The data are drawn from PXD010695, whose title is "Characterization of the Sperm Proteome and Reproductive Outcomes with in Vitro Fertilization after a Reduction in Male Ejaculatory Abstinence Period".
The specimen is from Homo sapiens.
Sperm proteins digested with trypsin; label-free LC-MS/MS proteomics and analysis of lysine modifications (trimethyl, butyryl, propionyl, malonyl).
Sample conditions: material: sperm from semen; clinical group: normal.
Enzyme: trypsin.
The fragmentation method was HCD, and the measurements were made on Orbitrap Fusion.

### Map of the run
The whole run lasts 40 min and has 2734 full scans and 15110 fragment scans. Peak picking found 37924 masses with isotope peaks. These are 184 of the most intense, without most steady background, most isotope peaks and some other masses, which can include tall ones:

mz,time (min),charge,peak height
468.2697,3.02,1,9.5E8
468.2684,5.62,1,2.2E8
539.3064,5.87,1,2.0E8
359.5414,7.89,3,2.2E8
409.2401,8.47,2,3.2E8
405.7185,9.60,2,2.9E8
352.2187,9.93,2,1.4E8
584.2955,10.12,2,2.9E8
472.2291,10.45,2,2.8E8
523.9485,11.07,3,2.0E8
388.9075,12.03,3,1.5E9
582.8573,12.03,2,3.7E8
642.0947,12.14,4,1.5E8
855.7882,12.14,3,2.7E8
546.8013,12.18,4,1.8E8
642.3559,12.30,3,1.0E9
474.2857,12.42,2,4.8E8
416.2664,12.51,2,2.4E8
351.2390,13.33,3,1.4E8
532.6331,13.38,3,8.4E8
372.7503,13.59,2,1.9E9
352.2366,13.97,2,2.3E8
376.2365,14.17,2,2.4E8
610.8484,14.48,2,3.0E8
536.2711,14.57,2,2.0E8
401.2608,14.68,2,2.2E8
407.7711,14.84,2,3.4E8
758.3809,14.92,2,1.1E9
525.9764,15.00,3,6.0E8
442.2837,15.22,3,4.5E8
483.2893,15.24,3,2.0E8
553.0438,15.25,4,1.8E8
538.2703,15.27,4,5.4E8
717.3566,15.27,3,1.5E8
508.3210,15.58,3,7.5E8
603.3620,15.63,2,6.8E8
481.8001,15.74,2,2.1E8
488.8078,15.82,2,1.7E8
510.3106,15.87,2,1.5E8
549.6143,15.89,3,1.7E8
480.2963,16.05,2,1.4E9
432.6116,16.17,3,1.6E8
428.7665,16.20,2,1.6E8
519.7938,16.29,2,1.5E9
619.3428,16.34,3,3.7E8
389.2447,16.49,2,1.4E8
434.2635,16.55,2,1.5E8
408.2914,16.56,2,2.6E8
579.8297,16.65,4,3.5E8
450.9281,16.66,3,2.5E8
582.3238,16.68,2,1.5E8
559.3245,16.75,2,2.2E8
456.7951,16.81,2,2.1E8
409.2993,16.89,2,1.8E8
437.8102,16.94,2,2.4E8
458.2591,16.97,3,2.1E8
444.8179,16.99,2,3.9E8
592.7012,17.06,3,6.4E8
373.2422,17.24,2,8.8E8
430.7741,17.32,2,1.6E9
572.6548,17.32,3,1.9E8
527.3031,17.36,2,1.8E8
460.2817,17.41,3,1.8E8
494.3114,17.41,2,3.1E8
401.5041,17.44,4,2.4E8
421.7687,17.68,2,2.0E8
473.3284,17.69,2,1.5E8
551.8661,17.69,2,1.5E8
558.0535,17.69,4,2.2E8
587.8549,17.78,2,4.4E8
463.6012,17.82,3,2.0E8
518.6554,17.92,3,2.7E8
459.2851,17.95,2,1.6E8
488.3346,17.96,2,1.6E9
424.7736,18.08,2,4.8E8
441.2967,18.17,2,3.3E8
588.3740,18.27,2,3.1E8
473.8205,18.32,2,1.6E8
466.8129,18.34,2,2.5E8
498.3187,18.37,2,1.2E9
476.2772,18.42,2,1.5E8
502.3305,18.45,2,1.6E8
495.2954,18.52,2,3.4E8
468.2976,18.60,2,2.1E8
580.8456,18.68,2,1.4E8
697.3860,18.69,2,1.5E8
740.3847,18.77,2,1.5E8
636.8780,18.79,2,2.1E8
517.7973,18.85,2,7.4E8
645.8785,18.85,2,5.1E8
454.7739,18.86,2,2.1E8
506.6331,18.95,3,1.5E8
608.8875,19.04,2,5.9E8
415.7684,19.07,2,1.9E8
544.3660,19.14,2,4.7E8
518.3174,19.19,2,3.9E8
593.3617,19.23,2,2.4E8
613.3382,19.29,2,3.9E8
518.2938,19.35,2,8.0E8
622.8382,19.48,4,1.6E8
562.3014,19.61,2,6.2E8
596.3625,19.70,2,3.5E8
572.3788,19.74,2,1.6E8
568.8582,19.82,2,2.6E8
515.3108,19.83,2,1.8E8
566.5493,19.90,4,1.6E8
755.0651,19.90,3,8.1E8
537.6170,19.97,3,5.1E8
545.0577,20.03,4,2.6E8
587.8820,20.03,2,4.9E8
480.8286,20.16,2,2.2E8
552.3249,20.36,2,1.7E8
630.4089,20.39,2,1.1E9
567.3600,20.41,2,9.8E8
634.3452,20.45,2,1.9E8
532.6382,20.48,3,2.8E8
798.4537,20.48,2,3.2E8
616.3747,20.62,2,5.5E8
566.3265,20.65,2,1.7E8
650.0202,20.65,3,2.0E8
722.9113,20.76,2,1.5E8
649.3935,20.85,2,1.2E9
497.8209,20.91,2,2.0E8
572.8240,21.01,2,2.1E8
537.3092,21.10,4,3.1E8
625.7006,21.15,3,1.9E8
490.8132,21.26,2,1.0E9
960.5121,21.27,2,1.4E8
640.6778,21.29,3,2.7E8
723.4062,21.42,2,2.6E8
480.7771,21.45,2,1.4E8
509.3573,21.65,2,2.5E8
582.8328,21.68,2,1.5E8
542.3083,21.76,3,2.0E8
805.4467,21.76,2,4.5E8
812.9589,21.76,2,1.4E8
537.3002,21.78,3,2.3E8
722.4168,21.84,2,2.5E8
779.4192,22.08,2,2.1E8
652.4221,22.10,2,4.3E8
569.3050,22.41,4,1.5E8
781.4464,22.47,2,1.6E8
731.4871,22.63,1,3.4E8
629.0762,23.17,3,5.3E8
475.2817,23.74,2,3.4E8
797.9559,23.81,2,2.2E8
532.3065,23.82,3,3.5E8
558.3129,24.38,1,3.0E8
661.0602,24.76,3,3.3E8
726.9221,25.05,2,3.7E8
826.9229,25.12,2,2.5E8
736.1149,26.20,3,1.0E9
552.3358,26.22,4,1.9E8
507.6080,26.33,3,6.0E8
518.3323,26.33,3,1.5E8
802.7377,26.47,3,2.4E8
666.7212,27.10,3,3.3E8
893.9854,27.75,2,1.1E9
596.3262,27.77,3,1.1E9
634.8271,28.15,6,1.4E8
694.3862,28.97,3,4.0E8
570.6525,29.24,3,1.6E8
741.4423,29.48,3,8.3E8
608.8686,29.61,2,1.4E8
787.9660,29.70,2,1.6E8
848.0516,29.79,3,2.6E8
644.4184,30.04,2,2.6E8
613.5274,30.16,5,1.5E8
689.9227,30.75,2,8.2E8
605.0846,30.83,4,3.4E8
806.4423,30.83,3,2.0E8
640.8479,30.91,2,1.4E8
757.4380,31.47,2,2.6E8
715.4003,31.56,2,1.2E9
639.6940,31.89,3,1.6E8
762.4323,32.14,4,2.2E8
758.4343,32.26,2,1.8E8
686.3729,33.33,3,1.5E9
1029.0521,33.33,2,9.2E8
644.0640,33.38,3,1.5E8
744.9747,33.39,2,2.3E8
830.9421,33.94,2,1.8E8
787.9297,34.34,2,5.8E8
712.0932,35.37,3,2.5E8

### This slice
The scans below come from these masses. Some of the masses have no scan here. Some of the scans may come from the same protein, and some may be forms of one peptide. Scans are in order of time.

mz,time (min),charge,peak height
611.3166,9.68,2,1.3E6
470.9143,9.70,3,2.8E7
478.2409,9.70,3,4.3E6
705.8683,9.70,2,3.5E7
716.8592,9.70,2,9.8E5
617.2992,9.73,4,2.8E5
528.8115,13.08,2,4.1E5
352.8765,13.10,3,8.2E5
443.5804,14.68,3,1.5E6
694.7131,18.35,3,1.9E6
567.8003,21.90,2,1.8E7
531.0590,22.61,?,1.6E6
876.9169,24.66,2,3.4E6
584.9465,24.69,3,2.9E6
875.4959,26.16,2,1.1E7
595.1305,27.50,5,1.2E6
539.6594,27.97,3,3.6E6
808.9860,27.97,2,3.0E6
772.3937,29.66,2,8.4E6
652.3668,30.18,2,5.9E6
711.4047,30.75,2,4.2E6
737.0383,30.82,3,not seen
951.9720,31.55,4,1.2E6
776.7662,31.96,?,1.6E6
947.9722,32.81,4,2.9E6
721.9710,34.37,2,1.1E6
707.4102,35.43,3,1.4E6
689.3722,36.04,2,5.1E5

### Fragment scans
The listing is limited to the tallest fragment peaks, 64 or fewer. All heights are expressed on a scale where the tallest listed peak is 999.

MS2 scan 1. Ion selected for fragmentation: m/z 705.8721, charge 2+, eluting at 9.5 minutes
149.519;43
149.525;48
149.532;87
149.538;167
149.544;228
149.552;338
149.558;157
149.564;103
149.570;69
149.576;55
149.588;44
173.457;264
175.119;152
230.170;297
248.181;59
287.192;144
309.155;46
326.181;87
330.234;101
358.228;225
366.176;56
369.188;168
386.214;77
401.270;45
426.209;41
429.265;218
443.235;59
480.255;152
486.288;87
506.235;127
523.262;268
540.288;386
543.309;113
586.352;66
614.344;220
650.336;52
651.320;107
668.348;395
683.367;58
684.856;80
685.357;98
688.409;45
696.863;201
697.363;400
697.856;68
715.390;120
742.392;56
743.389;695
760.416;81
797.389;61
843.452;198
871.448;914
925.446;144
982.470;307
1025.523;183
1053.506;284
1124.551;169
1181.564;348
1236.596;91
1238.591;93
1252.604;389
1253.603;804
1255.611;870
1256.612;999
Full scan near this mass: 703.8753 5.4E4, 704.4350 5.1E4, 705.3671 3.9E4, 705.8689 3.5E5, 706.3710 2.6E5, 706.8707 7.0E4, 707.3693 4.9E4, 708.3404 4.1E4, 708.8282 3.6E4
Top candidate: (+229.16)-GAAGGAEQPGPGGR [0.99]
Source protein: Ethanolamine-phosphate cytidylyltransferase (PCYT2, Q99447)
Ions assigned:
- y1 +R, 175.12
- y4 +PGG, 386.21
- y5 +G, 443.24
- y6 +P, 540.29
- y7 +Q, 668.35
- y8 +E, 797.39
- y10 +GA, 925.45
- y11 +G, 982.47
- y12 +A, 1053.51
- y13 +A, 1124.55
- b1 +(+229.16)-G, 287.19
- b2 +A, 358.23
- b3 +A, 429.27
- b4 +G, 486.29
- b5 +G, 543.31
- b6 +A, 614.34
- b7 +E, 743.39
- b8 +Q, 871.45
- b10 +PG, 1025.52
- y4-17, 369.19
- y5-17, 426.21
- y6-17, 523.26
- y7-17, 651.32
- a2, 330.23
- a3, 401.27
- a6, 586.35
- a7, 715.39
- a8, 843.45
- p-18^2, 696.86
- int PGPG, 309.16
- int PGPGG, 366.18
- cleaved tag, 230.17

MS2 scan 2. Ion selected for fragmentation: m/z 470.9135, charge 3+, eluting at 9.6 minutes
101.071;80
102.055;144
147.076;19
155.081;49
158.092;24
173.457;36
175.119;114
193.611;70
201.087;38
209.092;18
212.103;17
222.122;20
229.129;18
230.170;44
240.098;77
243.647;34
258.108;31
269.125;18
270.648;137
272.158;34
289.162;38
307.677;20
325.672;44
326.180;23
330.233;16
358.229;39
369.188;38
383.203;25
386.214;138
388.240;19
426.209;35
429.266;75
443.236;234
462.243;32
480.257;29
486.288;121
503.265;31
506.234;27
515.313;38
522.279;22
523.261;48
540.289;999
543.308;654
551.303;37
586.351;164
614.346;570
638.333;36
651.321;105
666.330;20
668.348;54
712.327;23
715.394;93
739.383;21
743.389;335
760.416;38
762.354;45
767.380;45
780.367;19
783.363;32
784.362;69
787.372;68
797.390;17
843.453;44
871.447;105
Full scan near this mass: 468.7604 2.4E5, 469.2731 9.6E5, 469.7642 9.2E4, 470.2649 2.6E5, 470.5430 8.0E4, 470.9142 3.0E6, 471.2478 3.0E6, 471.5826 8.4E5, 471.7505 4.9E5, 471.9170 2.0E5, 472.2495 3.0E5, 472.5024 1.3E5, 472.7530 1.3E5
Same neutral mass as scan 1, in a different charge state and at about the same time. The peaks in common include that scan's b7, b8, y1, y4, y5, y6, y7 and y8.
Top candidate: (+229.16)-GAAGGAEQPGPGGR [0.99]
Source protein: Ethanolamine-phosphate cytidylyltransferase (PCYT2, Q99447)
Ions assigned:
- y1 +R, 175.12
- y3 +GG, 289.16
- y4 +P, 386.21
- y4^2, 193.61
- y5 +G, 443.24
- y5^2, 222.12
- y6 +P, 540.29
- y6^2, 270.65
- y7 +Q, 668.35
- y8 +E, 797.39
- b2 +(+229.16)-GA, 358.23
- b3 +A, 429.27
- b4 +G, 486.29
- b5 +G, 543.31
- b6 +A, 614.35
- b7 +E, 743.39
- b8 +Q, 871.45
- y1-17, 158.09
- y4-17, 369.19
- y5-17, 426.21
- y6-17, 523.26
- y7-17, 651.32
- y8-17, 780.37
- a2, 330.23
- a5, 515.31
- a6, 586.35
- a7, 715.39
- a8, 843.45
- int PG, 155.08
- int AE, 201.09
- int GPG, 212.10
- int EQ-18, 240.10
- int EQ, 258.11
- int GPGG, 269.13
- imm. Q, 101.07
- imm. E, 102.06
- cleaved tag, 230.17

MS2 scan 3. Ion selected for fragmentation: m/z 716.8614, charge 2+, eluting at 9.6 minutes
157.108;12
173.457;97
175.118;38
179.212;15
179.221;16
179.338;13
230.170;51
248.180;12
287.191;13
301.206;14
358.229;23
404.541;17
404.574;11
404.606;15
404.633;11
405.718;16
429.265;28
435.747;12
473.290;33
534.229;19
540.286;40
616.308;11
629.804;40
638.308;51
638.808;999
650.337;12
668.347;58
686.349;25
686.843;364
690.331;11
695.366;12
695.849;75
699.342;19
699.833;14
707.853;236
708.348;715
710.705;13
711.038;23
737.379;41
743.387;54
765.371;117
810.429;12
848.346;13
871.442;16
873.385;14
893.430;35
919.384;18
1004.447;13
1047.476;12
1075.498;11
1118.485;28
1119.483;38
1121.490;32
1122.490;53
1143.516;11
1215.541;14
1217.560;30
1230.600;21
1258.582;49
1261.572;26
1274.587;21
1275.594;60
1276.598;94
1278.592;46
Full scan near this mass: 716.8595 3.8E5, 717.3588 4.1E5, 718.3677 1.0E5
Top candidate: (+229.16)-GAAGGAEQPGPGGR, carrying a sodium ion in place of a proton (+21.982 Da) at an undetermined site [0.40]
Source protein: Ethanolamine-phosphate cytidylyltransferase (PCYT2, Q99447), if the peptide is right
Ions assigned:
- y1 +R, 175.12
- y6, 540.29
- y7 +Q, 668.35
- y11, 1004.45
- y12 +A, 1075.50
- b1 +(+229.16)-G, 287.19
- b2 +A, 358.23
- b3 +A, 429.27
- b7, 765.37
- b8 +Q, 893.43
- b13, 1258.58
- y1-18, 157.11
- y9-17, 873.39
- a7, 737.38
- a13, 1230.60
- p-18^2, 707.85
- p-17^2, 708.35
- cleaved tag, 230.17

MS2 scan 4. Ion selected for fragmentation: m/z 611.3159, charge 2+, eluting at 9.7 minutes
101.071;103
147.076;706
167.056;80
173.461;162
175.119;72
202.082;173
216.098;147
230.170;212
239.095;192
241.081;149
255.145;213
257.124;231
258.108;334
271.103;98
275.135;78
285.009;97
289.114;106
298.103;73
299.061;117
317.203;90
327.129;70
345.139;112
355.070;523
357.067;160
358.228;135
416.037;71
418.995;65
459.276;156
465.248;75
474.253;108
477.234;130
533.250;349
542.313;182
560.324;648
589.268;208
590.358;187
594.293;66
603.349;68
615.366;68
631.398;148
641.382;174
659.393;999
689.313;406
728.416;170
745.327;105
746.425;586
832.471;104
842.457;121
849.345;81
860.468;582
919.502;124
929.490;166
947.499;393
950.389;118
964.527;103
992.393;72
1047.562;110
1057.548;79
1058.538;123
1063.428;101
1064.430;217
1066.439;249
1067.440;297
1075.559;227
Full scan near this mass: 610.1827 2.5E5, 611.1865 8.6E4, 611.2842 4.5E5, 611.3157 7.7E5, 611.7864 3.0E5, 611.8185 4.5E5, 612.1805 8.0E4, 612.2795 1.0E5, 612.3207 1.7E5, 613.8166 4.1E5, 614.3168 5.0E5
Top candidate: (+229.16)-QTTVSNSQQ [0.99]
Source protein: 14-3-3 protein beta/alpha (YWHAB, P31946)
Ions assigned:
- y1 +Q, 147.08
- y2 +Q, 275.14
- b1 +(+229.16)-Q, 358.23
- b2 +T, 459.28
- b3 +T, 560.32
- b4 +V, 659.39
- b5 +S, 746.43
- b6 +N, 860.47
- b7 +S, 947.50
- b8 +Q, 1075.56
- y2-18, 257.12
- y2-17, 258.11
- y3-17, 345.14
- b3-18, 542.31
- b4-18, 641.38
- b5-18, 728.42
- b6-18, 842.46
- b7-18, 929.49
- b8-18, 1057.55
- b8-17, 1058.54
- a4, 631.40
- a6, 832.47
- a7, 919.50
- a8, 1047.56
- int SN, 202.08
- int SQ, 216.10
- int SNS-18, 271.10
- int SNS, 289.11
- imm. Q, 101.07
- cleaved tag, 230.17

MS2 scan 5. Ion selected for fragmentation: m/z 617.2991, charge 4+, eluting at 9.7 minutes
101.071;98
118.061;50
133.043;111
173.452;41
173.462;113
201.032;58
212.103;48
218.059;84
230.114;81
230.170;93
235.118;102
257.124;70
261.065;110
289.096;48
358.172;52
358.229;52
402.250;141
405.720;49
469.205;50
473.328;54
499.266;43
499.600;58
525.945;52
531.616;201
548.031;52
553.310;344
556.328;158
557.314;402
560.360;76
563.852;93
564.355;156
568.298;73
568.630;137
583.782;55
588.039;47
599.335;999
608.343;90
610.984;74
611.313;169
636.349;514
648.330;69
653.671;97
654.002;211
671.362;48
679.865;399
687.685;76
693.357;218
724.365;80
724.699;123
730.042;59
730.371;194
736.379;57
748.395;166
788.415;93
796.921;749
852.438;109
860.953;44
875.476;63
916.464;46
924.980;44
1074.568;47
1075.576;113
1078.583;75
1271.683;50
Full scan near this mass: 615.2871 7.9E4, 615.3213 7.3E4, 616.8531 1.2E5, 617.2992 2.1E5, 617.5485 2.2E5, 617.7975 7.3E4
Top candidate: unidentified

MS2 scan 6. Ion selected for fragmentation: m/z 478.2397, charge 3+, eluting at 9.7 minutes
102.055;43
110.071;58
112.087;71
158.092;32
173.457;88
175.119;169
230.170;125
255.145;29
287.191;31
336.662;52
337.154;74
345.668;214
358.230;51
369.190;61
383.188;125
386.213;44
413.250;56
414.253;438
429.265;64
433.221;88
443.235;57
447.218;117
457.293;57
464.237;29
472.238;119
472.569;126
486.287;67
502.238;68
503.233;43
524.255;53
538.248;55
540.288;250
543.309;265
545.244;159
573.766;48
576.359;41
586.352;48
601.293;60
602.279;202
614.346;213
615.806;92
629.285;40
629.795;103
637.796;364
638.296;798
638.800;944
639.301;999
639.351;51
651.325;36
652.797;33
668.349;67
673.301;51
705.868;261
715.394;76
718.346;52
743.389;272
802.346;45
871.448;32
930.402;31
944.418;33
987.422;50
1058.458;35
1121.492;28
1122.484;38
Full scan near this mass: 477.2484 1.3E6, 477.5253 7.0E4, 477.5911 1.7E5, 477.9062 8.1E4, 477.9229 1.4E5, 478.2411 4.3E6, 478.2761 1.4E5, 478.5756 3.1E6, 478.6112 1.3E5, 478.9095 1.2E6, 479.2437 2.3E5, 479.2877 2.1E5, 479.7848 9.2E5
Against scan 1, this peptide measures about 21.97 Da heavier. Shared peaks include scan 1's b4, b5, b6, y1, y4, y5, y6 and y7.
Top candidate: (+229.16)-GAAGGAEQPGPGGR with a sodium ion in place of a proton (+21.982 Da); the site is not settled [0.90]
Source protein: Ethanolamine-phosphate cytidylyltransferase (PCYT2, Q99447)
Ions assigned:
- y1 +R, 175.12
- y4 +PGG, 386.21
- y5 +G, 443.24
- y6 +P, 540.29
- y7 +Q, 668.35
- y12^2, 538.25
- y13^2 +A, 573.77
- b1 +(+229.16)-G, 287.19
- b2 +A, 358.23
- b3 +A, 429.27
- b4 +G, 486.29
- b5 +G, 543.31
- b6 +A, 614.35
- y1-17, 158.09
- y4-17, 369.19
- y7-17, 651.33
- y8-17, 802.35
- y10-17, 930.40
- y11-17, 987.42
- y12-17, 1058.46
- a6, 586.35
- p-18^3, 472.24
- p-17^3, 472.57
- imm. R-17, 112.09
- cleaved tag, 230.17

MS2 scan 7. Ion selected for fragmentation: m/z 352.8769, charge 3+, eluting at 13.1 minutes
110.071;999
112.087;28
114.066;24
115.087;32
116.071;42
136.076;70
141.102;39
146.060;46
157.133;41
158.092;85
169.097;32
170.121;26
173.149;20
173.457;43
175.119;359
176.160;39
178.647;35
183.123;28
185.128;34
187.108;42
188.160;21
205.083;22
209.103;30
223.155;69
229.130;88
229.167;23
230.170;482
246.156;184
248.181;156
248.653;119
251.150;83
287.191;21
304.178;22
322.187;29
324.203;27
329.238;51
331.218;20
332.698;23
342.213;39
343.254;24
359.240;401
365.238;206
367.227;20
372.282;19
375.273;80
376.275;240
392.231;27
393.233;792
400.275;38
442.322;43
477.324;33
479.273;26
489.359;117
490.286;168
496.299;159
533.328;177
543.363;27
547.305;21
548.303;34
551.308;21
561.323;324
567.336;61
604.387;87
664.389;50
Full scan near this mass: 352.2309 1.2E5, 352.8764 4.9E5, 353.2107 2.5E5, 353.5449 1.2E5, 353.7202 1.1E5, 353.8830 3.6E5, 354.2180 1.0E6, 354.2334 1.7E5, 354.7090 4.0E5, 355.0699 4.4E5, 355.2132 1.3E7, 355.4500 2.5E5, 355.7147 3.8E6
Top candidate: (+229.16)-YPAHLAR [0.99]
Source protein: dCTP pyrophosphatase 1 (DCTPP1, Q9H773)
Ions assigned:
- y1 +R, 175.12
- y2 +A, 246.16
- y3 +L, 359.24
- y4 +H, 496.30
- y4^2, 248.65
- y5 +A, 567.34
- y6 +P, 664.39
- y6^2, 332.70
- b1 +(+229.16)-Y, 393.23
- b2 +P, 490.29
- b3 +A, 561.32
- y1-17, 158.09
- y2-17, 229.13
- y3-17, 342.21
- y4-17, 479.27
- a1, 365.24
- a3, 533.33
- int PA-28, 141.10
- int LA-28, 157.13
- int PA, 169.10
- int LA, 185.13
- int AH, 209.10
- int HL-28, 223.16
- int HL, 251.15
- int AHL, 322.19
- imm. H, 110.07
- imm. R-17, 112.09
- imm. Y, 136.08
- cleaved tag, 230.17

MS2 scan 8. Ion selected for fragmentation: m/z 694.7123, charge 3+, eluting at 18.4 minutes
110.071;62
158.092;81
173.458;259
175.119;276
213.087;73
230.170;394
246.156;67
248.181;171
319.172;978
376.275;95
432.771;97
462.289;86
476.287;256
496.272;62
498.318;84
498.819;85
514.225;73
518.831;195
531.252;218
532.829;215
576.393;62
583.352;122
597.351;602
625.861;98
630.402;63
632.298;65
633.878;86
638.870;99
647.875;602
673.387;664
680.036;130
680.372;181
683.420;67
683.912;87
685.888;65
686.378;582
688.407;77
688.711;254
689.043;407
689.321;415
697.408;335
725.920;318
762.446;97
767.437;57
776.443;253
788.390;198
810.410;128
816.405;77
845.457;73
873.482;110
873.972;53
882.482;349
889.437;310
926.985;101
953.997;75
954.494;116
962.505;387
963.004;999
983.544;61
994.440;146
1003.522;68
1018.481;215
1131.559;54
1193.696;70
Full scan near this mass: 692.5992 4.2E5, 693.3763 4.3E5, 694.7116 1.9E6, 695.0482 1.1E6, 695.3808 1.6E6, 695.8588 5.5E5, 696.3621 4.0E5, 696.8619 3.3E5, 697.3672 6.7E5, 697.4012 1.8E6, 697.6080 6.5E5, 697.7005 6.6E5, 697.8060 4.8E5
Top candidate: (+229.16)-YK(+229.16)NSLETVGTPDSGR [0.99]
Source protein: Synaptotagmin-7 (SYT7, O43581)
Ions assigned:
- y1 +R, 175.12
- y3 +SG, 319.17
- y5 +PD, 531.25
- y6 +T, 632.30
- y7 +G, 689.32
- y8 +V, 788.39
- y9 +T, 889.44
- y10 +E, 1018.48
- y11 +L, 1131.56
- y14^2 +K(+229.16)NS, 845.46
- b3^2 +(+229.16)-YK(+229.16)N, 432.77
- b4^2 +S, 476.29
- b5^2 +L, 532.83
- b6 +E, 1193.70
- b6^2, 597.35
- b7^2 +T, 647.88
- b8^2 +V, 697.41
- b9^2 +G, 725.92
- b10^2 +T, 776.44
- b12^2 +PD, 882.48
- y1-17, 158.09
- y5-17, 514.23
- b7-18^2, 638.87
- b8-18^2, 688.41
- b10-18^2, 767.44
- b12-18^2, 873.48
- b12-17^2, 873.97
- p-18^3, 688.71
- p-17^3, 689.04
- int PD, 213.09
- cleaved tag, 230.17

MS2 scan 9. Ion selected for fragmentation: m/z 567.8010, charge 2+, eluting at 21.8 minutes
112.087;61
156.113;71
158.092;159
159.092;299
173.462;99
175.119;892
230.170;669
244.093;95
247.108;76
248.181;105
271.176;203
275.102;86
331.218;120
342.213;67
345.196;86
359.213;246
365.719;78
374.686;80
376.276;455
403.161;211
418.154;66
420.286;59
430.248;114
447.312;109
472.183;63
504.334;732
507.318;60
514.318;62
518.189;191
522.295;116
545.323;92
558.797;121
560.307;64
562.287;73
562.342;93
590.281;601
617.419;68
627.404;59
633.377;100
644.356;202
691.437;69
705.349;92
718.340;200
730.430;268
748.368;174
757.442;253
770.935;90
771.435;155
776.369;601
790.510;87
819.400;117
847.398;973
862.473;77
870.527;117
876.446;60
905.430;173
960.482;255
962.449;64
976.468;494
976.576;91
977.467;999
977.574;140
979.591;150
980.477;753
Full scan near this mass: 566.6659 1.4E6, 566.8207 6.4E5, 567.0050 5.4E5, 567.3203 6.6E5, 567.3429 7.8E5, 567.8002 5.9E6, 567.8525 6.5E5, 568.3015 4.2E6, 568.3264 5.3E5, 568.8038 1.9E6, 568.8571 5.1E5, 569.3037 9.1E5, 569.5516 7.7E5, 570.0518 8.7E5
Top candidate: (+229.16)-EAC(+57.02)WALR [0.99]
Source protein: Armadillo repeat-containing protein 6 (ARMC6, Q6NXE6)
Ions assigned:
- y1 +R, 175.12
- y4 +WAL, 545.32
- y5 +C(+57.02), 705.35
- b1 +(+229.16)-E, 359.21
- b2 +A, 430.25
- b3 +C(+57.02), 590.28
- b5 +WA, 847.40
- b6 +L, 960.48
- y1-17, 158.09
- y2-17, 271.18
- y3-17, 342.21
- a1, 331.22
- a3, 562.29
- a5, 819.40
- p-18^2, 558.80
- int AC(+57.02)W, 418.15
- imm. R-17, 112.09
- imm. W, 159.09
- cleaved tag, 230.17

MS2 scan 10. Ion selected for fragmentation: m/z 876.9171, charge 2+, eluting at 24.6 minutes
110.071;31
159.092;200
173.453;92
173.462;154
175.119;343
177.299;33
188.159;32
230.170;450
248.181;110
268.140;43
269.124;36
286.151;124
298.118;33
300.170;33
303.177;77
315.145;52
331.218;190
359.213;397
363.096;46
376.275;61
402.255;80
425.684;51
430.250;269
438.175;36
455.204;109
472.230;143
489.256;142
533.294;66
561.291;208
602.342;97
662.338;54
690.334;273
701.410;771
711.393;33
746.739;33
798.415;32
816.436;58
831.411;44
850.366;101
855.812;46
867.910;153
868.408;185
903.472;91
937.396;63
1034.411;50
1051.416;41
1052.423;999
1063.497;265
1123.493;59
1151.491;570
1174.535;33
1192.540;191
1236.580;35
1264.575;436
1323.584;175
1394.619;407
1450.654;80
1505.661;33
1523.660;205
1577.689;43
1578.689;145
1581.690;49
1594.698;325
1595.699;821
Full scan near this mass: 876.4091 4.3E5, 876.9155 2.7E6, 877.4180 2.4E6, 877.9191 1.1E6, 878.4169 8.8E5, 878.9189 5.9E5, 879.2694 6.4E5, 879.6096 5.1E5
Top candidate: (+229.16)-EAMEC(+57.02)SDVIWQR [0.99]
Source protein: LanC-like protein 2 (LANCL2, Q9NS86)
Ions assigned:
- y1 +R, 175.12
- y2 +Q, 303.18
- y3 +W, 489.26
- y4 +I, 602.34
- y5 +V, 701.41
- y6 +D, 816.44
- y7 +S, 903.47
- y8 +C(+57.02), 1063.50
- y9 +E, 1192.54
- y10 +M, 1323.58
- y11 +A, 1394.62
- b1 +(+229.16)-E, 359.21
- b2 +A, 430.25
- b3 +M, 561.29
- b4 +E, 690.33
- b5 +C(+57.02), 850.37
- b6 +S, 937.40
- b7 +D, 1052.42
- b8 +V, 1151.49
- b9 +I, 1264.58
- b10 +W, 1450.65
- y2-17, 286.15
- y3-17, 472.23
- y9-18, 1174.54
- b7-18, 1034.41
- a1, 331.22
- a2, 402.26
- a3, 533.29
- a4, 662.34
- a8, 1123.49
- a9, 1236.58
- p-18^2, 867.91
- p-17^2, 868.41
- int IW, 300.17
- int WQ, 315.15
- int C(+57.02)SD, 363.10
- imm. W, 159.09
- cleaved tag, 230.17

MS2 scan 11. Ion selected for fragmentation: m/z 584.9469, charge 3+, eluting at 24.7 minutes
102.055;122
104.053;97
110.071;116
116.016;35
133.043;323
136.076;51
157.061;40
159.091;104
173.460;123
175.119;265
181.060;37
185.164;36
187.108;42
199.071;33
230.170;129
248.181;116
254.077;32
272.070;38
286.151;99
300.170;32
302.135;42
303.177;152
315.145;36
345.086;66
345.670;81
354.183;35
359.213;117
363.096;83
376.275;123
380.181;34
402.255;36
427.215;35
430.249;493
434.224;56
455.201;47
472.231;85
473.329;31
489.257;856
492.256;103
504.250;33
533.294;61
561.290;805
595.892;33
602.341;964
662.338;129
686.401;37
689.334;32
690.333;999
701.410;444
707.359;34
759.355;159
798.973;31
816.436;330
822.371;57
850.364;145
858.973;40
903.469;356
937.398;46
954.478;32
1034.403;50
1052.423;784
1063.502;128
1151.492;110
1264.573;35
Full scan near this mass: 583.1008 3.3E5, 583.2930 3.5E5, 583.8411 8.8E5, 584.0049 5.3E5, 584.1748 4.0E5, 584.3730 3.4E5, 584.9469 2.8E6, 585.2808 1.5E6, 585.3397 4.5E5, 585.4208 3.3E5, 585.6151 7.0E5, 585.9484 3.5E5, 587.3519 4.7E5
Same neutral mass as scan 10, at another charge and at about the same time. Recurring here: that scan's y1, y2, y3, y4, y5, y6, y7 and y8.
Top candidate: (+229.16)-EAMEC(+57.02)SDVIWQR [0.99]
Source protein: LanC-like protein 2 (LANCL2, Q9NS86)
Ions assigned:
- y1 +R, 175.12
- y2 +Q, 303.18
- y3 +W, 489.26
- y4 +I, 602.34
- y5 +V, 701.41
- y6 +D, 816.44
- y7 +S, 903.47
- y8 +C(+57.02), 1063.50
- b1 +(+229.16)-E, 359.21
- b2 +A, 430.25
- b3 +M, 561.29
- b4 +E, 690.33
- b5 +C(+57.02), 850.36
- b6 +S, 937.40
- b7 +D, 1052.42
- b8 +V, 1151.49
- b9 +I, 1264.57
- y2-17, 286.15
- y3-17, 472.23
- b7-18, 1034.40
- a2, 402.26
- a3, 533.29
- a4, 662.34
- a5, 822.37
- int IW, 300.17
- int SDV, 302.14
- int WQ, 315.15
- int C(+57.02)SD-18, 345.09
- int C(+57.02)SD, 363.10
- imm. E, 102.06
- imm. M, 104.05
- imm. C(cam), 133.04
- imm. W, 159.09
- cleaved tag, 230.17

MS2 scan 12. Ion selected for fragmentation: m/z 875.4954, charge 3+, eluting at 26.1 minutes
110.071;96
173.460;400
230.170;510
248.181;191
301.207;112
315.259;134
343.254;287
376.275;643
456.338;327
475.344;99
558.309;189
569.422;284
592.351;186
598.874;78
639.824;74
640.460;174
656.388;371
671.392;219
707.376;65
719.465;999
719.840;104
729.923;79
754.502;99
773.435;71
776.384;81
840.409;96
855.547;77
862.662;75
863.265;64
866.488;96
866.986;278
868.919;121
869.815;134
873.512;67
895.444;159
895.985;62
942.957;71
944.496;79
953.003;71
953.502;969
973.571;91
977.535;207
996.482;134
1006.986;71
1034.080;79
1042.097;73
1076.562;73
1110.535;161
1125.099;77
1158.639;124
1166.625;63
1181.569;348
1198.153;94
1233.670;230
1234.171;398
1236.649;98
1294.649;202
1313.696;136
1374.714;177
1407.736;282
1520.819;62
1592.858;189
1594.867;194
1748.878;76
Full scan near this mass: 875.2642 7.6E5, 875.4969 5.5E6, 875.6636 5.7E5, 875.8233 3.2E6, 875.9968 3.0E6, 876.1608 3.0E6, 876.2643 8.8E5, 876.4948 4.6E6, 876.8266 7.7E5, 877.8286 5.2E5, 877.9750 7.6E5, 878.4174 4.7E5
Top candidate: (+229.16)-AQELPAK(+229.16)DFSGTSDPFVK(+229.16) [0.90]
Source protein: Synaptotagmin-7 (SYT7, O43581)
Ions assigned:
- y1 +K(+229.16), 376.28
- y2 +V, 475.34
- y4 +PF, 719.47
- y9, 1166.63
- y10 +F, 1313.70
- y14^2, 977.54
- y15^2 +L, 1034.08
- b1 +(+229.16)-A, 301.21
- b3 +QE, 558.31
- b4 +L, 671.39
- b7^2 +PAK(+229.16), 598.87
- b8^2 +D, 656.39
- b9^2 +F, 729.92
- b10^2 +S, 773.44
- b13^2 +GTS, 895.99
- b14^2 +D, 953.50
- b17^2 +PFV, 1125.10
- b14-18^2, 944.50
- p-17^3, 869.82
- cleaved tag, 230.17
Probably mixed in: (+229.16)-ILIANTGMDTDK(+229.16) [z=2] - b2 456.34, b3 569.42, y3 592.35, b4 640.46, y4 707.38, b5 754.50, b6 855.55, y6 895.44, y7 996.48, y8 1110.54, b9 1158.64, y9 1181.57, y10 1294.65, b11 1374.71, y11 1407.74

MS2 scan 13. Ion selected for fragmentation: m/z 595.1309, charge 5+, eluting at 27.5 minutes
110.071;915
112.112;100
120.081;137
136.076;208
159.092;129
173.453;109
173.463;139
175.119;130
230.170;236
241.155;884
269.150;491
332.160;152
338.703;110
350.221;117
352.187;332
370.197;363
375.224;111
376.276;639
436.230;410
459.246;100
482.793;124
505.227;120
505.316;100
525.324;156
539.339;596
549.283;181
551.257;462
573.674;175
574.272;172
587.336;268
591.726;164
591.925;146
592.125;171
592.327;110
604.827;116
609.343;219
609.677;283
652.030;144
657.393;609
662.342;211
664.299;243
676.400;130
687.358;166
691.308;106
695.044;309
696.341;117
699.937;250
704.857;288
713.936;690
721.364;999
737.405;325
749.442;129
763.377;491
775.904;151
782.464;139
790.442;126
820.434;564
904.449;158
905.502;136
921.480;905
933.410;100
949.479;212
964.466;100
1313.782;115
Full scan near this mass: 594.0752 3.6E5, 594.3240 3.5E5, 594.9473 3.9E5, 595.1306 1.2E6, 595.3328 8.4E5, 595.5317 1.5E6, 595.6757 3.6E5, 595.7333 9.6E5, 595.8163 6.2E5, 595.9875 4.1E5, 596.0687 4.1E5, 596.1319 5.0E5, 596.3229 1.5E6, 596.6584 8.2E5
Top candidate: (+229.16)-LAERPYIIAGLHFDQEVNHYK(+229.16) [0.99]
Source protein: Ethanolamine-phosphate cytidylyltransferase (PCYT2, Q99447)
Ions assigned:
- y1 +K(+229.16), 376.28
- y2 +Y, 539.34
- y3 +H, 676.40
- y3^2, 338.70
- y4 +N, 790.44
- y9^2, 704.86
- b4^2, 350.22
- b10, 1313.78
- b10^2, 657.39
- b11^2 +L, 713.94
- b12^2 +H, 782.46
- b14^3 +FD, 609.34
- b15^3 +Q, 652.03
- b16^3 +E, 695.04
- y9-17^2, 696.34
- b3-18, 525.32
- p-17^5, 591.73
- imm. H, 110.07
- imm. F, 120.08
- imm. Y, 136.08
- cleaved tag, 230.17
- p-17^5 13C, 591.93
- p-17^5 13C2, 592.13
- p-17^5 13C3, 592.33
- b14^3 13C, 609.68

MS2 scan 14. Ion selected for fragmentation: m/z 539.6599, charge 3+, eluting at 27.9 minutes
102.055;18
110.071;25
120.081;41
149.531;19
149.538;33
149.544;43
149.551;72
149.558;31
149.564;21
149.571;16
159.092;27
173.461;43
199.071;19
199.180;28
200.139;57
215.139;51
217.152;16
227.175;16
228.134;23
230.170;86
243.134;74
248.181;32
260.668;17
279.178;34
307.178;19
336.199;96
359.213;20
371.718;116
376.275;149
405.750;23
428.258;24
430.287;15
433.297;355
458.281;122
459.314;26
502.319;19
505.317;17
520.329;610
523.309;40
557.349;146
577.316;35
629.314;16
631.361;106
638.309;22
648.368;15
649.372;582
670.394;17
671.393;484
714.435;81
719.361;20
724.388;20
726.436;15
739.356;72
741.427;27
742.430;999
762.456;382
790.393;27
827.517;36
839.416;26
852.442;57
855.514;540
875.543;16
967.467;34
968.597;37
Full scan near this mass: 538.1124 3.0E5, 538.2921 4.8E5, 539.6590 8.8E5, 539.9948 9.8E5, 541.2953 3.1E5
Top candidate: (+229.16)-EVVNAIIESGK(+229.16) [0.99]
Source protein: LanC-like protein 2 (LANCL2, Q9NS86)
Ions assigned:
- y1 +K(+229.16), 376.28
- y2 +G, 433.30
- y2^2, 217.15
- y3 +S, 520.33
- y3^2, 260.67
- y4 +E, 649.37
- y5 +I, 762.46
- y6 +I, 875.54
- b1 +(+229.16)-E, 359.21
- b2 +V, 458.28
- b3 +V, 557.35
- b4 +N, 671.39
- b5 +A, 742.43
- b6 +I, 855.51
- b7 +I, 968.60
- y3-18, 502.32
- y4-18, 631.36
- a2, 430.29
- a5, 714.44
- a6, 827.52
- int II-28, 199.18
- int IE-28, 215.14
- int II, 227.18
- int IE, 243.13
- imm. E, 102.06
- cleaved tag, 230.17

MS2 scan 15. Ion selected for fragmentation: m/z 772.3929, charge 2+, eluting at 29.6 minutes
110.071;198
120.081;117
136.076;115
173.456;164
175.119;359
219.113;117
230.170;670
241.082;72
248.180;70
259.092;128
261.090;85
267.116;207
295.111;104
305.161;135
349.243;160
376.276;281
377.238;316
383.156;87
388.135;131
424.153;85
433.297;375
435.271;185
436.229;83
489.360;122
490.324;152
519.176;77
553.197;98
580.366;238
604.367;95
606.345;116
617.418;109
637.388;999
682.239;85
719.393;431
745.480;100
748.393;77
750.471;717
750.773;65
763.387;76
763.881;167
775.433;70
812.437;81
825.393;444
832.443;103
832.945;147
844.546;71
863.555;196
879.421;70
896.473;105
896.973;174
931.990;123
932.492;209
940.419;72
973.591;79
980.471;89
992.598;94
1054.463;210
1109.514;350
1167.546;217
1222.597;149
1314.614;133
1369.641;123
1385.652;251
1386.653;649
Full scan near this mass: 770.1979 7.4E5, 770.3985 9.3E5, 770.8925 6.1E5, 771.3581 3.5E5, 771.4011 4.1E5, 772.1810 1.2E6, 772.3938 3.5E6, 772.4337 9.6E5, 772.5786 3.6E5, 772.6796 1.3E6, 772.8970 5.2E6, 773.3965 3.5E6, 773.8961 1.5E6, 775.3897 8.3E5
Top candidate: (+229.16)-FINDC(+57.02)TELFR [0.99]
Source protein: E3 UFM1-protein ligase 1 (UFL1, O94874)
Ions assigned:
- y1 +R, 175.12
- y3 +LF, 435.27
- y6 +C(+57.02)TE, 825.39
- y7 +D, 940.42
- y8 +N, 1054.46
- y9 +I, 1167.55
- b1 +(+229.16)-F, 377.24
- b2 +I, 490.32
- b3 +N, 604.37
- b4 +D, 719.39
- b5 +C(+57.02), 879.42
- b6 +T, 980.47
- b7 +E, 1109.51
- b8 +L, 1222.60
- y2-17, 305.16
- a1, 349.24
- p-18^2, 763.39
- p-17^2, 763.88
- imm. F, 120.08
- cleaved tag, 230.17

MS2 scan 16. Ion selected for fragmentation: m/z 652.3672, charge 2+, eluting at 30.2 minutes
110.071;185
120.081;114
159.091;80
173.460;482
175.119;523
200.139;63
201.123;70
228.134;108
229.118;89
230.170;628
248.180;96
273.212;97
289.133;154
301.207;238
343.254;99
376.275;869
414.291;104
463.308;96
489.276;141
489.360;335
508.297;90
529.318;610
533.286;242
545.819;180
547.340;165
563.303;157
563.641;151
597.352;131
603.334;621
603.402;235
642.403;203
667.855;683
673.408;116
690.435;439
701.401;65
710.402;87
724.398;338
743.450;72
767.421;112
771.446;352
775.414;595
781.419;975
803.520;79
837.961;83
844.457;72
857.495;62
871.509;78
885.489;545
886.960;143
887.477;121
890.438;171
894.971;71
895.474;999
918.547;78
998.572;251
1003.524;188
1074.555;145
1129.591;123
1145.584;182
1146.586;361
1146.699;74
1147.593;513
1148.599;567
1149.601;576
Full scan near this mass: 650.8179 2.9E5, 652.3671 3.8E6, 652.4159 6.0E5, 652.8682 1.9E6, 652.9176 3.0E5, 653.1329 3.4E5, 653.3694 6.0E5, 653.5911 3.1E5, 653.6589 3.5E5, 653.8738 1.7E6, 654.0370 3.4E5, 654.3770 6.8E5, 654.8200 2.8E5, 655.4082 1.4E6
Top candidate: (+229.16)-ALDLENIMR [0.99]
Source protein: E3 ubiquitin-protein ligase RNF138 (RNF138, Q8WVD3)
Ions assigned:
- y1 +R, 175.12
- y4 +NIM, 533.29
- y6 +LE, 775.41
- y7 +D, 890.44
- y8 +L, 1003.52
- b1 +(+229.16)-A, 301.21
- b2 +L, 414.29
- b3 +D, 529.32
- b4 +L, 642.40
- b5 +E, 771.45
- b6 +N, 885.49
- b7 +I, 998.57
- y2-17, 289.13
- a1, 273.21
- a5, 743.45
- a6, 857.50
- cleaved tag, 230.17

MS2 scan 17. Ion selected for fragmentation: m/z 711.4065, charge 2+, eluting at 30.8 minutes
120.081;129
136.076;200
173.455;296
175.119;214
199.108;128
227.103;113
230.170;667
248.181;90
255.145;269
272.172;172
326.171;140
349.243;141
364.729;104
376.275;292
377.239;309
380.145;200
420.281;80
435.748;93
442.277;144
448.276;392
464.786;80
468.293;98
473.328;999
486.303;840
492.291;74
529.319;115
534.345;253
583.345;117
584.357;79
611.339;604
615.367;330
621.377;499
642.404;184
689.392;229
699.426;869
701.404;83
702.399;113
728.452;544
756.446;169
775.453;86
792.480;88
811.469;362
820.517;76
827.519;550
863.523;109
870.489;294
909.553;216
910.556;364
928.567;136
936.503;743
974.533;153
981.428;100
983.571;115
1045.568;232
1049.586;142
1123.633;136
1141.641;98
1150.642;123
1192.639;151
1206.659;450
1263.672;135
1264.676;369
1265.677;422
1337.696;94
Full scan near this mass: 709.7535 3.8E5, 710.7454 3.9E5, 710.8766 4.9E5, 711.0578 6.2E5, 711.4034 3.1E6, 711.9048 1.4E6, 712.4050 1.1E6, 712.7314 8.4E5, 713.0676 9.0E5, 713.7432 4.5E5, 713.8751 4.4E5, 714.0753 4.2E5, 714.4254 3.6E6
Top candidate: (+229.16)-FAYPLDLTPR [0.99]
Source protein: Protein CIMAP1C (CIMAP1C, Q8IXM7)
Ions assigned:
- y1 +R, 175.12
- y2 +P, 272.17
- y4 +LT, 486.30
- y7 +PLD, 811.47
- y8 +Y, 974.53
- y9 +A, 1045.57
- b1 +(+229.16)-F, 377.24
- b2 +A, 448.28
- b3 +Y, 611.34
- b6 +PLD, 936.50
- b7 +L, 1049.59
- b8 +T, 1150.64
- y2-17, 255.15
- y4-18, 468.29
- a1, 349.24
- a2, 420.28
- a3, 583.35
- p-18^2, 702.40
- int PLD, 326.17
- imm. F, 120.08
- imm. Y, 136.08
- cleaved tag, 230.17

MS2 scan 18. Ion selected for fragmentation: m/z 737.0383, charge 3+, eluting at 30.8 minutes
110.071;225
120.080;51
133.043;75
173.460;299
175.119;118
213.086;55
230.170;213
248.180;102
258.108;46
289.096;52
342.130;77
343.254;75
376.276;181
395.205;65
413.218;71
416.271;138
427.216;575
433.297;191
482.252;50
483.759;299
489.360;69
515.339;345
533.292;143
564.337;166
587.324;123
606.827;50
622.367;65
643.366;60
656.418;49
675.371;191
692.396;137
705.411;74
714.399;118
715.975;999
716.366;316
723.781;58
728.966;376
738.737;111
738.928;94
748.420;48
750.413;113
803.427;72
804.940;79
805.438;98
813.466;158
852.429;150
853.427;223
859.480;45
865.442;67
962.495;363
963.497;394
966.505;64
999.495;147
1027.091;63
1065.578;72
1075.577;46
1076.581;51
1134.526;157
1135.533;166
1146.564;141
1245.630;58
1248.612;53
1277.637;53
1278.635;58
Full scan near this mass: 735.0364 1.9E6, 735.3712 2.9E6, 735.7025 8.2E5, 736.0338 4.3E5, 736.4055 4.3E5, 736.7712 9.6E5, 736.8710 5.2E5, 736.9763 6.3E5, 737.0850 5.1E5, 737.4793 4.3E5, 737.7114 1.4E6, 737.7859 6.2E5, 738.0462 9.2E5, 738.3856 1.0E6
Top candidate: (+229.16)-SVVC(+57.02)QESDLPDELLYGR [0.99]
Source protein: LanC-like protein 2 (LANCL2, Q9NS86)
Ions assigned:
- y1 +R, 175.12
- y3 +YG, 395.21
- y6 +ELL, 750.41
- y7 +D, 865.44
- y8 +P, 962.50
- y9 +L, 1075.58
- y11 +SD, 1277.64
- b2 +(+229.16)-SV, 416.27
- b3 +V, 515.34
- b4 +C(+57.02), 675.37
- b5 +Q, 803.43
- b8 +ESD, 1134.53
- imm. C(cam), 133.04
- cleaved tag, 230.17
- y8 13C, 963.50
- y9 13C, 1076.58
- b8 13C, 1135.53
- y11 13C, 1278.64

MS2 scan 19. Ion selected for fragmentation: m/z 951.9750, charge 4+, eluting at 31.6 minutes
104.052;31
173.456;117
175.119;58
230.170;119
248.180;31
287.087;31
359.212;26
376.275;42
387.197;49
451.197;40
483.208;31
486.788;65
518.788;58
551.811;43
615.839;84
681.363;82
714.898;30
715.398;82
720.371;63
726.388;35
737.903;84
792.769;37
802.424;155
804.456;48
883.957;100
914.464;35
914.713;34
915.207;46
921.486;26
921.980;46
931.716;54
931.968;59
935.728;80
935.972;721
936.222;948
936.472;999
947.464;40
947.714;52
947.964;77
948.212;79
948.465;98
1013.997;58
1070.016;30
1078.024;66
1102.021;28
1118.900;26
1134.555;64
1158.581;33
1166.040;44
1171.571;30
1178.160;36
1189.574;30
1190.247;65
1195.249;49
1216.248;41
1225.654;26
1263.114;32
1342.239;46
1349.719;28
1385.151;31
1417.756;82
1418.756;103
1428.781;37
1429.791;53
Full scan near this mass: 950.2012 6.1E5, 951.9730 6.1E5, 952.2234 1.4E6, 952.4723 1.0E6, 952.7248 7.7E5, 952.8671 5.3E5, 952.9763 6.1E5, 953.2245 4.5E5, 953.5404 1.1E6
Top candidate: (+229.16)-EQEK(+229.16)EQMLEYMEQLQEEDLK(+229.16)DM(+15.99)ER [0.99]
Source protein: Cilia- and flagella-associated protein 45 (CFAP45, Q9UL16)
Ions assigned:
- y1 +R, 175.12
- y3 +M(+15.99)E, 451.20
- y6^2 +LK(+229.16)D, 518.79
- y16^2, 1166.04
- b1 +(+229.16)-E, 359.21
- b5^2, 551.81
- b6^2 +Q, 615.84
- b7^2 +M, 681.36
- b8^2 +L, 737.90
- b9^2 +E, 802.42
- b10^2 +Y, 883.96
- b12^2 +ME, 1014.00
- b13^2 +Q, 1078.02
- b16^2 +LQE, 1263.11
- b18^2 +ED, 1385.15
- b21^3 +LK(+229.16)D, 1118.90
- y3-64, 387.20
- y6-64^2, 486.79
- p-64^4, 935.97
- p-18^4, 947.46
- p-17^4, 947.71
- imm. M, 104.05
- cleaved tag, 230.17
- p-64^4 13C, 936.22
- p-64^4 13C2, 936.47
- p-17^4 13C, 947.96
- p-17^4 13C2, 948.21
- p-17^4 13C3, 948.47

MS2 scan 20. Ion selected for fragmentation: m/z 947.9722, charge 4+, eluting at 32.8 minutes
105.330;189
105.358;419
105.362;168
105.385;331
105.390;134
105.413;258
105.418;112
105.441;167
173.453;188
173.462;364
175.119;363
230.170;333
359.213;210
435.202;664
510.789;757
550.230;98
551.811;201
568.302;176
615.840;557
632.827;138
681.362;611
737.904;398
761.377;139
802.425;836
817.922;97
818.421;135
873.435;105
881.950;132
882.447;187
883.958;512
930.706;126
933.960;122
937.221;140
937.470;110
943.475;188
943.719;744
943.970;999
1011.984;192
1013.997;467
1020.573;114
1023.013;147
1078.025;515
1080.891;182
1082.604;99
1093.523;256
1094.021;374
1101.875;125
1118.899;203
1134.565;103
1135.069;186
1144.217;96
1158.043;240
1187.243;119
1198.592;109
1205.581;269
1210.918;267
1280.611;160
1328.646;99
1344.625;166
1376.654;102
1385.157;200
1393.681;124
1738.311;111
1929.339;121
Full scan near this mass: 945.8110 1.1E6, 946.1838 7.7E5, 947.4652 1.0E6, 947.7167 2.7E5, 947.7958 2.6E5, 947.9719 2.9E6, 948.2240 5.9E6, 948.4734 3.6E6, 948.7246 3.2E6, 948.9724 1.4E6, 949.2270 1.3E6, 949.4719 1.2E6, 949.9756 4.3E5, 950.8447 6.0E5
Against scan 19, this peptide measures about 16.01 Da lighter. The peaks in common include that scan's b8^2, b9^2, b10^2, b12^2, b13^2, b18^2, b21^3 and y1. Moved by the same mass, divided by the ion's charge: that scan's y6^2 to 510.79, y16^2 to 1158.04.
Top candidate: (+229.16)-EQEK(+229.16)EQMLEYMEQLQEEDLK(+229.16)DMER [0.99]
Source protein: Cilia- and flagella-associated protein 45 (CFAP45, Q9UL16)
Ions assigned:
- y1 +R, 175.12
- y3 +ME, 435.20
- y4 +D, 550.23
- y6 +LK(+229.16), 1020.57
- y6^2, 510.79
- y7^2 +D, 568.30
- y8^2 +E, 632.83
- y9 +E, 1393.68
- y10^2 +Q, 761.38
- y11^2 +L, 817.92
- y12^2 +Q, 881.95
- y14^2 +ME, 1011.98
- y15^2 +Y, 1093.52
- y16^2 +E, 1158.04
- y23^3, 1144.22
- b1 +(+229.16)-E, 359.21
- b5^2, 551.81
- b6^2 +Q, 615.84
- b7^2 +M, 681.36
- b8^2 +L, 737.90
- b9^2 +E, 802.43
- b10^2 +Y, 883.96
- b12^2 +ME, 1014.00
- b13^2 +Q, 1078.03
- b14^2 +L, 1134.57
- b15^2 +Q, 1198.59
- b18^2 +EED, 1385.16
- b21^3 +LK(+229.16)D, 1118.90
- b23^3 +ME, 1205.58
- y9-17, 1376.65
- y12-17^2, 873.44
- y13-18^2, 937.47
- p-18^4, 943.48
- p-17^4, 943.72
- cleaved tag, 230.17
- y11^2 13C, 818.42
- y12^2 13C, 882.45
- p-17^4 13C, 943.97
- y15^2 13C, 1094.02
- b14^2 13C, 1135.07

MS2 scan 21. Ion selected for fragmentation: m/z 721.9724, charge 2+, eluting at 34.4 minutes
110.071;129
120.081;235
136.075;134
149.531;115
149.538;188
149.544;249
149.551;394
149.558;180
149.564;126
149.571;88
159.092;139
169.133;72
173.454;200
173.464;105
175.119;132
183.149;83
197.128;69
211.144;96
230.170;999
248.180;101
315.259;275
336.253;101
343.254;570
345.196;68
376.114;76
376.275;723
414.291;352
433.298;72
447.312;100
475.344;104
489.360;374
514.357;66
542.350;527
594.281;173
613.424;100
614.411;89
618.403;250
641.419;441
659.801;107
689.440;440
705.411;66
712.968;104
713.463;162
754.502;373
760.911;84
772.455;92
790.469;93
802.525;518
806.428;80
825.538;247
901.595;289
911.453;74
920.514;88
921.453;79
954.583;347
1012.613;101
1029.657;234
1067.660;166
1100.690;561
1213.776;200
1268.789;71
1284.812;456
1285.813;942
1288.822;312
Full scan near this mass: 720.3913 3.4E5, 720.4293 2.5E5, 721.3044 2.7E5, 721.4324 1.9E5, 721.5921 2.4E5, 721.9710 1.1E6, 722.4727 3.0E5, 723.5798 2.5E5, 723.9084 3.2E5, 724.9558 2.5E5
Top candidate: (+229.16)-LAARLAELK(+229.16) [0.40]; or (+229.16)-LAARLEALK(+229.16) [0.35]
Ions assigned, taking the likeliest candidate:
- y1 +K(+229.16), 376.28
- y2 +L, 489.36
- y3 +E, 618.40
- y4 +A, 689.44
- y5 +L, 802.53
- y7 +AR, 1029.66
- y8 +A, 1100.69
- b1 +(+229.16)-L, 343.25
- b2 +A, 414.29
- b4 +AR, 641.42
- b5 +L, 754.50
- b6 +A, 825.54
- b7 +E, 954.58
- b8 +L, 1067.66
- y8-17^2, 542.35
- a1, 315.26
- p-18^2, 712.97
- p-17^2, 713.46
- cleaved tag, 230.17

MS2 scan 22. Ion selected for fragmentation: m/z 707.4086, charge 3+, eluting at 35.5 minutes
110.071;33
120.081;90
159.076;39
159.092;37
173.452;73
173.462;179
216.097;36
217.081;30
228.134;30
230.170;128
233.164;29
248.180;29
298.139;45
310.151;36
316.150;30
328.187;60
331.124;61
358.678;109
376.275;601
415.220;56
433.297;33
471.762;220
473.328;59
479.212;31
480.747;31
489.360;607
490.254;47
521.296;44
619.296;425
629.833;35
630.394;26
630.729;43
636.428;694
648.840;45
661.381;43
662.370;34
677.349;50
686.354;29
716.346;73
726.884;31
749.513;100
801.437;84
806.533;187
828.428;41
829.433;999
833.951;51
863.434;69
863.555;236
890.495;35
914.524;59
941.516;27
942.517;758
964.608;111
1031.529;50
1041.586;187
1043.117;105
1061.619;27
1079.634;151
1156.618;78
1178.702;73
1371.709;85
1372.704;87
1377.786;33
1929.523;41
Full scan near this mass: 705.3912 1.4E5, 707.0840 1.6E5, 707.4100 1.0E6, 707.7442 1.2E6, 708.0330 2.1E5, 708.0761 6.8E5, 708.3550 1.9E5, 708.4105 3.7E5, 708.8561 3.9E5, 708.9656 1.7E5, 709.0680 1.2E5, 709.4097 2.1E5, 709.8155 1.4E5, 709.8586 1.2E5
Top candidate: (+229.16)-EMEPLIVDTGGLFLK(+229.16) [0.99]
Source protein: Coiled-coil domain-containing protein 180 (CCDC180, Q9P1Z9)
Ions assigned:
- y1 +K(+229.16), 376.28
- y2 +L, 489.36
- y3 +F, 636.43
- y4 +L, 749.51
- y5 +G, 806.53
- y6 +G, 863.56
- y7 +T, 964.61
- y8 +D, 1079.63
- y9 +V, 1178.70
- b2 +(+229.16)-EM, 490.25
- b3 +E, 619.30
- b4 +P, 716.35
- b5 +L, 829.43
- b6 +I, 942.52
- b7 +V, 1041.59
- b8 +D, 1156.62
- b11 +TGG, 1371.71
- y8-18, 1061.62
- a5, 801.44
- a6, 914.52
- int TG, 159.08
- int TGG, 216.10
- int DT, 217.08
- int GGL, 228.13
- int VDT-18, 298.14
- int VDT, 316.15
- int IVD, 328.19
- int DTGG, 331.12
- imm. F, 120.08
- cleaved tag, 230.17
- b11 13C, 1372.70

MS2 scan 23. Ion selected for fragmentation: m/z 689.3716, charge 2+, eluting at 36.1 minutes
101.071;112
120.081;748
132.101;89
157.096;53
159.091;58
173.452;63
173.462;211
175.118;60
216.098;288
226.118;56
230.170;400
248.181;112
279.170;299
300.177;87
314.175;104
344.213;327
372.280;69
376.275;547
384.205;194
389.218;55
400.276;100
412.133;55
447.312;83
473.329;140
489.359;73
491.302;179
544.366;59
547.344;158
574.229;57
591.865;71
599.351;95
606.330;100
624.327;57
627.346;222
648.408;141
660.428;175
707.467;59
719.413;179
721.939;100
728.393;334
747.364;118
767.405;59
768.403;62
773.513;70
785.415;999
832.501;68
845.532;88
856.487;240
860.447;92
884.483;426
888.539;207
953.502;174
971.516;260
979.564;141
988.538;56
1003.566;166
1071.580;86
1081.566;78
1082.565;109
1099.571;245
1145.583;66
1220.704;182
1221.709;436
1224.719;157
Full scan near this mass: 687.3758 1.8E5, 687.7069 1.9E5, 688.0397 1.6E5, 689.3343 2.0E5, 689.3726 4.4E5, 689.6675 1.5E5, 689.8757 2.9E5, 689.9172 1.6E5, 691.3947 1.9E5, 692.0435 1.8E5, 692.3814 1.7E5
Top candidate: (+229.16)-NPWTGVSQFL [0.99]
Source protein: Ethanolamine-phosphate cytidylyltransferase (PCYT2, Q99447)
Ions assigned:
- y1 +L, 132.10
- y2 +F, 279.17
- b1 +(+229.16)-N, 344.21
- b3 +PW, 627.35
- b4 +T, 728.39
- b5 +G, 785.42
- b6 +V, 884.48
- b7 +S, 971.52
- b8 +Q, 1099.57
- y3-18, 389.22
- b5-18, 767.41
- b7-18, 953.50
- b8-18, 1081.57
- a3, 599.35
- a6, 856.49
- a8, 1071.58
- int GV, 157.10
- int SQ, 216.10
- imm. Q, 101.07
- imm. F, 120.08
- imm. W, 159.09
- cleaved tag, 230.17

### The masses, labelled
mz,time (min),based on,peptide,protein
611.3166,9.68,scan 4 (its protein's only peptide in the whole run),(+229.16)-QTTVSNSQQ,YWHAB (rests on one peptide)
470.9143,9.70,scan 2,(+229.16)-GAAGGAEQPGPGGR,PCYT2
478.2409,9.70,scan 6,(+229.16)-GAAGGAEQPGPGGR with a sodium ion in place of a proton (+21.982 Da); the site is not settled,PCYT2
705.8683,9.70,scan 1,(+229.16)-GAAGGAEQPGPGGR,PCYT2
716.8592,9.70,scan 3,(+229.16)-GAAGGAEQPGPGGR with a sodium ion in place of a proton (+21.982 Da) (unlocalised) (only a guess),"PCYT2, if the peptide is right"
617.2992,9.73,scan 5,no label,-
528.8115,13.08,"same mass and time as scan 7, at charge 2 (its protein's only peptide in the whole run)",(+229.16)-YPAHLAR,DCTPP1 (rests on one peptide)
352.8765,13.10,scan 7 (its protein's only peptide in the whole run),(+229.16)-YPAHLAR,DCTPP1 (rests on one peptide)
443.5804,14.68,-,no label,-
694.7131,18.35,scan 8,(+229.16)-YK(+229.16)NSLETVGTPDSGR,SYT7
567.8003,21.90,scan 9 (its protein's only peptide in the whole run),(+229.16)-EAC(+57.02)WALR,ARMC6 (rests on one peptide)
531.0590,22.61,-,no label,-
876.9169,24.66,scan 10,(+229.16)-EAMEC(+57.02)SDVIWQR,LANCL2
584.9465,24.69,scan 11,(+229.16)-EAMEC(+57.02)SDVIWQR,LANCL2
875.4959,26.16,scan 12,(+229.16)-AQELPAK(+229.16)DFSGTSDPFVK(+229.16),SYT7
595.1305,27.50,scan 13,(+229.16)-LAERPYIIAGLHFDQEVNHYK(+229.16),PCYT2
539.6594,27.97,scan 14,(+229.16)-EVVNAIIESGK(+229.16),LANCL2
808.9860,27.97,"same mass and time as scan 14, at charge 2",(+229.16)-EVVNAIIESGK(+229.16),LANCL2
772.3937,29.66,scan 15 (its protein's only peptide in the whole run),(+229.16)-FINDC(+57.02)TELFR,UFL1 (rests on one peptide)
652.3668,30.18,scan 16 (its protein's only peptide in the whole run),(+229.16)-ALDLENIMR,RNF138 (rests on one peptide)
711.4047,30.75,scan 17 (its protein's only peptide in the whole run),(+229.16)-FAYPLDLTPR,CIMAP1C (rests on one peptide)
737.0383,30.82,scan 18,(+229.16)-SVVC(+57.02)QESDLPDELLYGR,LANCL2
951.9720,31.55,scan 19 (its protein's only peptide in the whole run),(+229.16)-EQEK(+229.16)EQMLEYMEQLQEEDLK(+229.16)DM(+15.99)ER,CFAP45 (rests on one peptide)
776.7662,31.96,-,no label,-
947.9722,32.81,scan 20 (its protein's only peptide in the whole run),(+229.16)-EQEK(+229.16)EQMLEYMEQLQEEDLK(+229.16)DMER,CFAP45 (rests on one peptide)
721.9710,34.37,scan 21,(+229.16)-LAARLAELK(+229.16) (only a guess),-
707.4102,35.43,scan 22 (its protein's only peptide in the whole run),(+229.16)-EMEPLIVDTGGLFLK(+229.16),CCDC180 (rests on one peptide)
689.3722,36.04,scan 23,(+229.16)-NPWTGVSQFL,PCYT2

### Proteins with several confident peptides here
- Scans 1, 2, 6, 13 and 23: 3 peptides of Ethanolamine-phosphate cytidylyltransferase (PCYT2, Q99447). These scans cover residues 7-20, 185-194 and 239-259 of its 389 residues. Scan 3 may belong here too.
- Scans 8 and 12: 2 peptides of Synaptotagmin-7 (SYT7, O43581). These scans cover residues 49-63 and 159-176 of its 403 residues.
- Scans 10, 11, 14 and 18: 3 peptides of LanC-like protein 2 (LANCL2, Q9NS86). These scans cover residues 184-200, 226-236 and 346-357 of its 450 residues.